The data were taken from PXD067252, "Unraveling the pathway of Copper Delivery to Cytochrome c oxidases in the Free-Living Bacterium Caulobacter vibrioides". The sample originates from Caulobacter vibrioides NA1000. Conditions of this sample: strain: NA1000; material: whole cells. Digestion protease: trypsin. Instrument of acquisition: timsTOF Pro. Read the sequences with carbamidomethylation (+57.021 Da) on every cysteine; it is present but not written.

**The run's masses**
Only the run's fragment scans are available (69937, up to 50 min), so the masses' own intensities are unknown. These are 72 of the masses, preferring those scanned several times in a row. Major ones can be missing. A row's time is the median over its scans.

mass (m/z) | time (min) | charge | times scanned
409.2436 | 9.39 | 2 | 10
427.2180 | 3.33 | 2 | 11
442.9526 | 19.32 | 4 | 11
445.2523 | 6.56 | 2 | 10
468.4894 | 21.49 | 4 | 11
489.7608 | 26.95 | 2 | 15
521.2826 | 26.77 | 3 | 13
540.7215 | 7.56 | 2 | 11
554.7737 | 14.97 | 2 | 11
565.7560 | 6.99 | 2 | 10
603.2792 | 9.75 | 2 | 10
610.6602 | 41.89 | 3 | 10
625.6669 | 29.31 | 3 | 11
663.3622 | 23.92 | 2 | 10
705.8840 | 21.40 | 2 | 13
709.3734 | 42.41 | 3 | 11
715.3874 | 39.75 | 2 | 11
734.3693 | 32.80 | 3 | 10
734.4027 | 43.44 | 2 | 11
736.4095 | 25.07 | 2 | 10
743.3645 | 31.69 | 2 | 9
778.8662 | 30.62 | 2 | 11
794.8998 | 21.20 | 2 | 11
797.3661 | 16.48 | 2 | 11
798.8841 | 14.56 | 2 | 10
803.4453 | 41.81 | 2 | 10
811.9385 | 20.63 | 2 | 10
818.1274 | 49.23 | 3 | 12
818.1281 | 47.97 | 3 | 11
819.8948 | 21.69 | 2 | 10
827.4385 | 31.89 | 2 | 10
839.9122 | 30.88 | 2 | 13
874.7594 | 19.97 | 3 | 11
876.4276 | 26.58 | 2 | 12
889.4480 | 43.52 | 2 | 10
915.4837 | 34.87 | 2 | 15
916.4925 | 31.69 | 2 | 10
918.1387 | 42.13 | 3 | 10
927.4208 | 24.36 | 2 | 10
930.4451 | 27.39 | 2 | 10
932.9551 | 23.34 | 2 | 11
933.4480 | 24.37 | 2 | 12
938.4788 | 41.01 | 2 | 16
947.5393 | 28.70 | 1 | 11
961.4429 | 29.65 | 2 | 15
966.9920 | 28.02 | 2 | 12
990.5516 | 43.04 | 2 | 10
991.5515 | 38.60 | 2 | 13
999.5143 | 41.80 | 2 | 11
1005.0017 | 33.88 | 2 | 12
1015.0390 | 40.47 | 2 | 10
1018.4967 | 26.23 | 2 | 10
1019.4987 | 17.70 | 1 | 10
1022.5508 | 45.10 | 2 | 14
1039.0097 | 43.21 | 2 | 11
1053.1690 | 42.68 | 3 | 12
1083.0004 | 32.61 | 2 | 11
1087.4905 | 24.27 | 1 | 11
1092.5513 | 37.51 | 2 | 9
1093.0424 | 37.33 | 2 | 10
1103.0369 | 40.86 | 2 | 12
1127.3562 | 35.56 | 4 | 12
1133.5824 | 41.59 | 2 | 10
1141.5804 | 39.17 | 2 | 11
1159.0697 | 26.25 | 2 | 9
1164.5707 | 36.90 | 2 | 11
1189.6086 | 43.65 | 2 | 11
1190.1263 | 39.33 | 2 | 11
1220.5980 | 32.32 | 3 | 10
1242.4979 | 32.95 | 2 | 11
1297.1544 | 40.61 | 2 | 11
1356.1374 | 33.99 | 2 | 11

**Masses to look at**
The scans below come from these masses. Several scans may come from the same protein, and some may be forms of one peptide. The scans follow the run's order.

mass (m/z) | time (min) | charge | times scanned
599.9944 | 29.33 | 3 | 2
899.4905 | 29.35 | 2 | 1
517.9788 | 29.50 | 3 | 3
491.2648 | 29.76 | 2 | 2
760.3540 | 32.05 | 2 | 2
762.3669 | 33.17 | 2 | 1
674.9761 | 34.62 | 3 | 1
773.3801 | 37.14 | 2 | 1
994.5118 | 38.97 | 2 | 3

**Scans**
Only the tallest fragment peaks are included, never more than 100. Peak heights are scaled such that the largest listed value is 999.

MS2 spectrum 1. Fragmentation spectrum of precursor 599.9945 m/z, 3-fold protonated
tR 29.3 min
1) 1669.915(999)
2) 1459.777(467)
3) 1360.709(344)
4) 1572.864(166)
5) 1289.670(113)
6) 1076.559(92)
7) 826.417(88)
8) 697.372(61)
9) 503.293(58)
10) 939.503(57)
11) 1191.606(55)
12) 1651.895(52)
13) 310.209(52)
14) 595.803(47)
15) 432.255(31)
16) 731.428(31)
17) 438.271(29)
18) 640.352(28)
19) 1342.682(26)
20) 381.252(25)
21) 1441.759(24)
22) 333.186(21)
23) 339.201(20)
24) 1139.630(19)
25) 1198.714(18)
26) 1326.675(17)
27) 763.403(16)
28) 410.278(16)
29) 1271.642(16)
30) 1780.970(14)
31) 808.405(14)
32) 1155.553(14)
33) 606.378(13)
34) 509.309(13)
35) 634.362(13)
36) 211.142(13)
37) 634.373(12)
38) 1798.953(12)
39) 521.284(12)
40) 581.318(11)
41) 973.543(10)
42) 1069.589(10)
Suggested sequence: GAPLVAVNHLEGHAVSAR
Conf.: high, 99%
Competing matches: none close
Source protein: tRNA N6-adenosine threonylcarbamoyltransferase (tsaD, Q9ABZ9)
Fragment matches: internal PL 211.142, y3 333.186, b4 339.201, internal APLV 381.252, a5 410.278, y4 432.255, b5 438.271, y5 503.293, b6 509.309, y11++ 595.803, y6 640.352, y7 697.372, y8-H2O 808.405, y8 826.417, y9 939.503, y10 1076.559, y12 1289.670, y13 1360.709, y14-H2O 1441.759, y14 1459.777, y15 1572.864, y16-H2O 1651.895, y16 1669.915

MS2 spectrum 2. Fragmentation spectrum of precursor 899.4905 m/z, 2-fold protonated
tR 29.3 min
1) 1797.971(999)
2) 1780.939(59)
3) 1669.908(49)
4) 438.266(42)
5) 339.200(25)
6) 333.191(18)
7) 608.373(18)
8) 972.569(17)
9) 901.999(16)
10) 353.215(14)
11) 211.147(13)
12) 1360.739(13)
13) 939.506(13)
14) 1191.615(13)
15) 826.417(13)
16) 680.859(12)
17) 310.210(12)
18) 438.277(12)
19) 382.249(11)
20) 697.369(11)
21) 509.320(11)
Same neutral mass as scan 1, at another charge and at about the same time. Recurring here: scan 1's b4, b5, y3, y7, y8, y9 and y16.
Suggested sequence: GAPLVAVNHLEGHAVSAR
Conf.: fairly high, 90%
Competing matches: none close
Source protein: tRNA N6-adenosine threonylcarbamoyltransferase (tsaD, Q9ABZ9)
Fragment matches: y3 333.191, b4 339.200, b5 438.266, b7 608.373, y13++ 680.859, y7 697.369, y8 826.417, y9 939.506, b10 972.569, y16 1669.908, prec 1797.971

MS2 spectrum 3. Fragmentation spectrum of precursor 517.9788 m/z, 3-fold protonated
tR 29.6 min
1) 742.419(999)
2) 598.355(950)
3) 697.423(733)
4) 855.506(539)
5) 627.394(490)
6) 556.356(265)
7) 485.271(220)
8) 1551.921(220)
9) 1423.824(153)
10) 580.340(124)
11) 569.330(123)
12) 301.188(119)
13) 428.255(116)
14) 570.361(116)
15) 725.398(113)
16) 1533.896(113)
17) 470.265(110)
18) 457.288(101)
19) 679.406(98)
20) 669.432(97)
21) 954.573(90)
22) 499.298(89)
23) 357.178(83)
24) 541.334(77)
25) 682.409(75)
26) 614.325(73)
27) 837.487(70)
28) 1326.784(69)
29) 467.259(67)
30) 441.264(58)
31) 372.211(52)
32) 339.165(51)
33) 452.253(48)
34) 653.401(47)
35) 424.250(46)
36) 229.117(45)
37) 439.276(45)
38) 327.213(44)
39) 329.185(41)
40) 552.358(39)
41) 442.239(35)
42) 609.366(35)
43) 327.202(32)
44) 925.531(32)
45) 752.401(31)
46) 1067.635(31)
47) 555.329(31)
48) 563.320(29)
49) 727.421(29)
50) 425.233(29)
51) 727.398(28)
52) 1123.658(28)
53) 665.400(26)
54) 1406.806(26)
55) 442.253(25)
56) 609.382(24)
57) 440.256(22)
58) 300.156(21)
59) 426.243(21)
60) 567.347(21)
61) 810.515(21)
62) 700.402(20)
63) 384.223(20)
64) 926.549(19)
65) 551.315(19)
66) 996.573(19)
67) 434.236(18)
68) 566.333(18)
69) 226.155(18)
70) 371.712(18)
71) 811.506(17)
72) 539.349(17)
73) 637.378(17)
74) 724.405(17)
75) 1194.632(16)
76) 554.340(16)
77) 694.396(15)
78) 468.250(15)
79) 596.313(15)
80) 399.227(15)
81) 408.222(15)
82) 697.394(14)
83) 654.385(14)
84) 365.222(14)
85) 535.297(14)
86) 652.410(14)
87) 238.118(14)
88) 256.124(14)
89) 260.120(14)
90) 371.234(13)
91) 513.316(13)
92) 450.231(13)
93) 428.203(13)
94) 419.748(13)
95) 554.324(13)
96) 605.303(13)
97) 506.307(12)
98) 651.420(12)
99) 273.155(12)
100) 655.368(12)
Suggested sequence: KPTGTLVLDAVRPGK
Conf.: high, 99%
Competing matches: none close
Source protein: ferredoxin--NADP(+) reductase (CCNA_03314, A0A0H3CCT2)
Fragment matches: b2 226.155, internal LD 229.117, internal LDA 300.156, y3 301.188, b3 327.202, internal AVR 327.213, internal PTGT 357.178, y7++ 371.712, b4 384.223, y8++ 428.255, y4-H2O 439.276, y4-NH3 440.256, internal DAVR 442.239, y4 457.288, b5-H2O 467.259, b5 485.271, y5 556.356, internal PTGTLV 569.330, a6 570.361, b6-H2O 580.340, b6 598.355, y6 627.394, a7 669.432, b7-H2O 679.406, b7 697.423, y7-H2O 724.405, y7-NH3 725.398, y7 742.419, b8 810.515, y8-H2O 837.487, y8 855.506, b9 925.531, y9 954.573, b10 996.573, y13 1326.784, y14-NH3 1406.806, y14 1423.824, prec 1551.921

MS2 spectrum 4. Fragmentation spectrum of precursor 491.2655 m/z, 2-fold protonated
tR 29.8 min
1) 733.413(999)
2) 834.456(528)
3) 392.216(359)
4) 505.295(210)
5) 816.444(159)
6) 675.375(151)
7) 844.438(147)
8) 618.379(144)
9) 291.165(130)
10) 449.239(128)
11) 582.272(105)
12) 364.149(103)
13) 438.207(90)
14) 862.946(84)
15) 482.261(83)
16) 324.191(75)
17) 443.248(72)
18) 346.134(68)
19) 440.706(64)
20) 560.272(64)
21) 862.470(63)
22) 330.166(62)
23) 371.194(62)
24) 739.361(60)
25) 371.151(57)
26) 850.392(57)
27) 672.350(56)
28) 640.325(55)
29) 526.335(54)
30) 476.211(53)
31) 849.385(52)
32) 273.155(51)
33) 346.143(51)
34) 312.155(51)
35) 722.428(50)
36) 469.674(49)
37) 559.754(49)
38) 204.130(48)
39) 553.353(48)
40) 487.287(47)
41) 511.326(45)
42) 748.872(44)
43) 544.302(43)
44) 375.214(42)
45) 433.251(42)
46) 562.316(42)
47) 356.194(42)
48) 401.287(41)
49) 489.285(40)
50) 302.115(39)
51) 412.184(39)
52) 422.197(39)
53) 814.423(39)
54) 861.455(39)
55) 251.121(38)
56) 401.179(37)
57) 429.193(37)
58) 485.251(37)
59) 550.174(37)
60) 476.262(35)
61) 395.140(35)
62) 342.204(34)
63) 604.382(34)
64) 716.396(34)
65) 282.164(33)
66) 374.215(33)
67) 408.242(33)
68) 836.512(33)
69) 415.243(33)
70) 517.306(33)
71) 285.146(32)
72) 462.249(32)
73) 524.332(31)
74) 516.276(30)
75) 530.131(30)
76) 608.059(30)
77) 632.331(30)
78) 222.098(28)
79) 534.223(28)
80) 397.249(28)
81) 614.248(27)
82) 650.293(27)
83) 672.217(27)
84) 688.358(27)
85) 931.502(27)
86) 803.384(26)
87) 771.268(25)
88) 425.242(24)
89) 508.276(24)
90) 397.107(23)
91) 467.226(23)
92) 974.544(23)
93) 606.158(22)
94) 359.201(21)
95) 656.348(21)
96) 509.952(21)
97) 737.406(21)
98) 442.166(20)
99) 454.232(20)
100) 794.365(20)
Suggested sequence: FTDLITSGK
Conf.: high, 99%
Competing matches: none close
Source protein: ferredoxin--NADP(+) reductase (CCNA_03314, A0A0H3CCT2)
Fragment matches: y2 204.130, y3-H2O 273.155, y3 291.165, internal TDL-H2O 312.155, internal TDL 330.166, internal DLI 342.204, b3-H2O 346.143, b3 364.149, y4 392.216, internal TDLI 443.248, prec-H2O++ 482.261, y5-H2O 487.287, y5 505.295, y6 618.379, y7 733.413, y8-H2O 816.444, y8 834.456

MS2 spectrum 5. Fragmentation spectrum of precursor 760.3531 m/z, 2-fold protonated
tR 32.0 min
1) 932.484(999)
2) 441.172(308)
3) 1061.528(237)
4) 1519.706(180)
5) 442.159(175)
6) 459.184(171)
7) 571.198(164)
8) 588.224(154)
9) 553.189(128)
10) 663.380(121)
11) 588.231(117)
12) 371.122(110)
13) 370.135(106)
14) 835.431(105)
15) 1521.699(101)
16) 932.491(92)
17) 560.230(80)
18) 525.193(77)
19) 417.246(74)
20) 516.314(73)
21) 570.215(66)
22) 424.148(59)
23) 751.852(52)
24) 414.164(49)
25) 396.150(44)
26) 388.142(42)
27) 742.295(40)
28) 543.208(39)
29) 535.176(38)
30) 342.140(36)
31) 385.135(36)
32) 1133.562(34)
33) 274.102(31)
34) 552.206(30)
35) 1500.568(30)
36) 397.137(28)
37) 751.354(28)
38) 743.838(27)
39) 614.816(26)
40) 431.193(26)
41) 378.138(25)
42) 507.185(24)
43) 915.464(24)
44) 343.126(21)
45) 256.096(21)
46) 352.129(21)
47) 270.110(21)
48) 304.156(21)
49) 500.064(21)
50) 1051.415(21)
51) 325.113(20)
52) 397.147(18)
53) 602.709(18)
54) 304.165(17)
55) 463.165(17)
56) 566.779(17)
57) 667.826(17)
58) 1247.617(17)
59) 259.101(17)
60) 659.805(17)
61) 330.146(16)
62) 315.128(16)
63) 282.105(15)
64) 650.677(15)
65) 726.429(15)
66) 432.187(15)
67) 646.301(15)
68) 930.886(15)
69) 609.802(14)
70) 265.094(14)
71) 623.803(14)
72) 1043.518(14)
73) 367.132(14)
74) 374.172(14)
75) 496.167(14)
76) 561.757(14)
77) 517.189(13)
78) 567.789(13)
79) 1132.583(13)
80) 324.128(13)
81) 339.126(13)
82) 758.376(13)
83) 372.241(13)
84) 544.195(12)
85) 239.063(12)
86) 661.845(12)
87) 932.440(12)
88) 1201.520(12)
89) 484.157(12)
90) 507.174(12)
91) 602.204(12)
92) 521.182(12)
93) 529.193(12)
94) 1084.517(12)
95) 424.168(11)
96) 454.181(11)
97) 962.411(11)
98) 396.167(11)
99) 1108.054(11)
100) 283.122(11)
Suggested sequence: EGSNAEPGDFVIER
Conf.: high, 99%
Competing matches: none close
Source protein: ferredoxin--NADP(+) reductase (CCNA_03314, A0A0H3CCT2)
Fragment matches: b3-H2O 256.096, internal PGD 270.110, b3 274.102, y2 304.165, internal NAE 315.128, b4-H2O 370.135, b4-NH3 371.122, b4 388.142, y3 417.246, b5-H2O 441.172, b5-NH3 442.159, b5 459.184, y4 516.314, a6 560.230, y10++ 566.779, b6-H2O 570.215, b6-NH3 571.198, b6 588.224, y11++ 623.803, y5 663.380, b8 742.295, prec-H2O++ 751.354, prec-NH3++ 751.852, y7 835.431, y8-NH3 915.464, y8 932.484, y9-H2O 1043.518, y9 1061.528, y10 1132.583, prec 1519.706

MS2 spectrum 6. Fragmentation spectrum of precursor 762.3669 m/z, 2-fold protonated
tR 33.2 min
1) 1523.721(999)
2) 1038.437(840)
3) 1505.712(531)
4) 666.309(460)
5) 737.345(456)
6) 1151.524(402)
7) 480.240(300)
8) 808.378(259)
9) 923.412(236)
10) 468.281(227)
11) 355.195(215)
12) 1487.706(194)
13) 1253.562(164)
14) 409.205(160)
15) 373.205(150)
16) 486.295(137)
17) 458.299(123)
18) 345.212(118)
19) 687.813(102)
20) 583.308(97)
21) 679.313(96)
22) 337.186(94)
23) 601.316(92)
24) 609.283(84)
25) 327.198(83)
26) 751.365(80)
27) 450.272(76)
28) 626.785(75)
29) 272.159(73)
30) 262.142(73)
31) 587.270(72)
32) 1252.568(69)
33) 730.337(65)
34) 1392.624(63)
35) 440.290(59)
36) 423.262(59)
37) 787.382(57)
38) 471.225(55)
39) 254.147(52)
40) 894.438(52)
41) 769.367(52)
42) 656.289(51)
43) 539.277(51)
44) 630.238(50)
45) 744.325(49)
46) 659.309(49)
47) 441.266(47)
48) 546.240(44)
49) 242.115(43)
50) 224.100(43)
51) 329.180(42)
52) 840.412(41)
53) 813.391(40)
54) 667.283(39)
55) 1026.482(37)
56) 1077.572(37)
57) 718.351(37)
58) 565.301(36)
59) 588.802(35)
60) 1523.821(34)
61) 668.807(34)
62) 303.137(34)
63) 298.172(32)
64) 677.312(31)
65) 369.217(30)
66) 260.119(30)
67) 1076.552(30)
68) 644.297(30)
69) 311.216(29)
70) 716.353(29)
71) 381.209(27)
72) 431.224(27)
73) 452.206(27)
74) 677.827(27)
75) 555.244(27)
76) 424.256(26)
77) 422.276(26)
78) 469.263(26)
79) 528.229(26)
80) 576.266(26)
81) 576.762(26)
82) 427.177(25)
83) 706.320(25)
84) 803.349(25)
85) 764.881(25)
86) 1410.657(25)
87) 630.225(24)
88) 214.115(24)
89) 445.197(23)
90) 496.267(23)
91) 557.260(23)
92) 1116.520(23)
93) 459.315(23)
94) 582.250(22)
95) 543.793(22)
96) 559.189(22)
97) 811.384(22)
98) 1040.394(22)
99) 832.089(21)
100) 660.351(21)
Suggested sequence: LGTTIDDAAGEAFDK
Conf.: high, 99%
Competing matches: none close
Source protein: tRNA N6-adenosine threonylcarbamoyltransferase (tsaD, Q9ABZ9)
Fragment matches: b3-H2O 254.147, y2 262.142, b3 272.159, a4 345.212, b4-H2O 355.195, b4 373.205, y3 409.205, a5 458.299, b5-H2O 468.281, y4 480.240, b5 486.295, y11++ 576.266, b6-H2O 583.308, b6 601.316, y5 609.283, y12++ 626.785, y6 666.309, y13-NH3++ 668.807, y13++ 677.312, b7 716.353, y7 737.345, b8-H2O 769.367, b8 787.382, y8 808.378, b9-H2O 840.412, y9 923.412, b11-H2O 1026.482, y10 1038.437, y11 1151.524, y12 1252.568, y14-H2O 1392.624, y14 1410.657, prec 1523.721

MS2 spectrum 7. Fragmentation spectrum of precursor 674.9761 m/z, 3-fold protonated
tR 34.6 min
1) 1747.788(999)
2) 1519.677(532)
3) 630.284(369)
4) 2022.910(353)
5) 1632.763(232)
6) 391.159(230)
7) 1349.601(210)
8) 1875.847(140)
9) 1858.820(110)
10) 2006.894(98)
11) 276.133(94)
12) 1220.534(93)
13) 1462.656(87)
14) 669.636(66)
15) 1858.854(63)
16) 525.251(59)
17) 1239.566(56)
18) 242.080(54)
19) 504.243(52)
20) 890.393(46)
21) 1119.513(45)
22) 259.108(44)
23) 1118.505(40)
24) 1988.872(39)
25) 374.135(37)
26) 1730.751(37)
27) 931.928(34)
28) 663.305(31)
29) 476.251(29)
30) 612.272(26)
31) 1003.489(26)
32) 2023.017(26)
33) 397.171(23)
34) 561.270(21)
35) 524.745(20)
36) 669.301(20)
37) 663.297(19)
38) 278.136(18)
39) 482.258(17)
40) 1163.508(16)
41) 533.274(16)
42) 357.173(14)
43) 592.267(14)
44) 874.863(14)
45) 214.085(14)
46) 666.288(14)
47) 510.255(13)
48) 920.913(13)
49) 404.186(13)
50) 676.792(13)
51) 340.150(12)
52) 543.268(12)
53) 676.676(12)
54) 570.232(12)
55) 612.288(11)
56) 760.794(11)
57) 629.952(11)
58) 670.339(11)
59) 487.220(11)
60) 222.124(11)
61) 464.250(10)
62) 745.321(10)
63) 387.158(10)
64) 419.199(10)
Suggested sequence: FQDLGIEGDRFDPENDR
Conf.: high, 99%
Competing matches: none close
Source protein: ferredoxin--NADP(+) reductase (CCNA_03314, A0A0H3CCT2)
Fragment matches: b2-NH3 259.108, b2 276.133, b3-NH3 374.135, y3-NH3 387.158, b3 391.159, y3 404.186, a4 476.251, b4-NH3 487.220, b4 504.243, y8++ 524.745, a5 533.274, b5 561.270, y5-H2O 612.272, y5 630.284, y11-H2O++ 666.288, prec-NH3+++ 669.301, y6 745.321, y9 1163.508, y10 1220.534, y12 1462.656, y13 1519.677, y14 1632.763, y15-NH3 1730.751, y15 1747.788, y16-NH3 1858.820, y16 1875.847, prec 2022.910

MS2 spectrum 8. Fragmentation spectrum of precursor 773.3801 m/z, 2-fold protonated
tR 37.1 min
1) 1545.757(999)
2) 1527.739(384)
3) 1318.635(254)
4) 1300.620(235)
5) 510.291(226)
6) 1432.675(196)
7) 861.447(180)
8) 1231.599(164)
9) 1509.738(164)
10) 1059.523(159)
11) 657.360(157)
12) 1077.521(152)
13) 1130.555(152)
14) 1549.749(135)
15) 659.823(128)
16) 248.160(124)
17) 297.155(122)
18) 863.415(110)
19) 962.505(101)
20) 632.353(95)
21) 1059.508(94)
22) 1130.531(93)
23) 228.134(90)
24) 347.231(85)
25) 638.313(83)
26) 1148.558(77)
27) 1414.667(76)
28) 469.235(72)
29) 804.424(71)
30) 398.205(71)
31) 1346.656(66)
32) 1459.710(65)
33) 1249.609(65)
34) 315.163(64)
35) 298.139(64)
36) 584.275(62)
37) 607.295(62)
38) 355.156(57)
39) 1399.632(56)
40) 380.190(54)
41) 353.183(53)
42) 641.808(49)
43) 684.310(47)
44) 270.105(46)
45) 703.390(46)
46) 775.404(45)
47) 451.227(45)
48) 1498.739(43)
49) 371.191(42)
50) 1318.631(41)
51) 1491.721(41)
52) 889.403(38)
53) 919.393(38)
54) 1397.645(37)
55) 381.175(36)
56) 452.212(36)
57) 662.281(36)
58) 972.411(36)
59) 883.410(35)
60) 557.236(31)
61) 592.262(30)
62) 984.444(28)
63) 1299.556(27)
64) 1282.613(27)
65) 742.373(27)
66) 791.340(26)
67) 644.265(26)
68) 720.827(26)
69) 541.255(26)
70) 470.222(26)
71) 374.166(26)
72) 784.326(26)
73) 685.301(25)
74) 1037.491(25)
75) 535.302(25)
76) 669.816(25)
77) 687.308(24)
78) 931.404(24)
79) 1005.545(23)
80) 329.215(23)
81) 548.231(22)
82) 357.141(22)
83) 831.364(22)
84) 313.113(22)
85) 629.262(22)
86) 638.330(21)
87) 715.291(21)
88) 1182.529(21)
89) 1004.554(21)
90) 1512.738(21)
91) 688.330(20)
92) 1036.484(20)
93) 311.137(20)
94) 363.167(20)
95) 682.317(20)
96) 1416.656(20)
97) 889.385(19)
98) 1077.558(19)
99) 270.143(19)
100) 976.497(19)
Suggested sequence: LNST[Dehydrated]ADTGFFYVTK
Conf.: fairly high, 85%
Competing matches: LNS[Dehydrated]TADTGFFYVTK, very low, 5%
Source protein: Large ribosomal subunit protein bL33 (rpmG, B8GZL9)
Fragment matches under the best match: b2 228.134, y2 248.160, b3-H2O 297.155, b3-NH3 298.139, internal FY 311.137, b3 315.163, y3-H2O 329.215, y3 347.231, internal ST[Dehydrated]AD 357.141, b4-H2O 380.190, b4-NH3 381.175, b4 398.205, b5-H2O 451.227, b5-NH3 452.212, b5 469.235, y4 510.291, b6 584.275, y11-H2O++ 607.295, y5 657.360, y12++ 659.823, y6 804.424, y7 861.447, b9 889.403, y8 962.505, b10 1036.484, b10 iso1 1037.491, y9-H2O 1059.508, y9 1077.521, y10-H2O 1130.555, y10 1148.558, y11 1231.599, y12-H2O 1300.620, y12 1318.631, b13 1399.632, y13-H2O 1414.667, y13 1432.675, prec 1545.757

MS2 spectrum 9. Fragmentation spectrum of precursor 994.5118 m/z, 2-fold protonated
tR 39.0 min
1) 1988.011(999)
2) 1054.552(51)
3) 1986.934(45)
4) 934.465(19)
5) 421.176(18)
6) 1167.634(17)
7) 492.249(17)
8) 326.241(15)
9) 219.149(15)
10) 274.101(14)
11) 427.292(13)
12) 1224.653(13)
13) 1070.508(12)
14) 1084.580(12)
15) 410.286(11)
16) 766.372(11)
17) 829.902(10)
Suggested sequence: SGEFVMIGLPPREELGEK
Conf.: fairly high, 90%
Competing matches: none close
Source protein: ferredoxin--NADP(+) reductase (CCNA_03314, A0A0H3CCT2)
Fragment matches: b3 274.101, b4 421.176, b9 934.465, y9 1054.552, y10 1167.634, y11 1224.653, prec 1988.011

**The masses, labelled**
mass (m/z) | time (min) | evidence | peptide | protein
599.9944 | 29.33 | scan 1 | GAPLVAVNHLEGHAVSAR | tsaD
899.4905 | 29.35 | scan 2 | GAPLVAVNHLEGHAVSAR | tsaD
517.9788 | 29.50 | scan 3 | KPTGTLVLDAVRPGK | ferredoxin--NADP(+) reductase (A0A0H3CCT2)
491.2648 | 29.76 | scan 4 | FTDLITSGK | ferredoxin--NADP(+) reductase (A0A0H3CCT2)
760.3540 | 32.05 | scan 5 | EGSNAEPGDFVIER | ferredoxin--NADP(+) reductase (A0A0H3CCT2)
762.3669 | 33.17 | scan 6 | LGTTIDDAAGEAFDK | tsaD
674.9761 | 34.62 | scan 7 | FQDLGIEGDRFDPENDR | ferredoxin--NADP(+) reductase (A0A0H3CCT2)
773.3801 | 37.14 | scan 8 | LNST[Dehydrated]ADTGFFYVTK (site uncertain) | rpmG
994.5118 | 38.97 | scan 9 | SGEFVMIGLPPREELGEK | ferredoxin--NADP(+) reductase (A0A0H3CCT2)

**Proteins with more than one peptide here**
- Scans 1, 2 and 6: 2 peptides of tRNA N6-adenosine threonylcarbamoyltransferase (tsaD, Q9ABZ9). These scans cover residues 115-132 and 165-179 of its 367 residues.
- Scans 3, 4, 5, 7 and 9: 5 peptides of ferredoxin--NADP(+) reductase (CCNA_03314, A0A0H3CCT2). These scans cover residues 81-98, 146-160, 243-251, 253-269 and 293-306 of its 310 residues.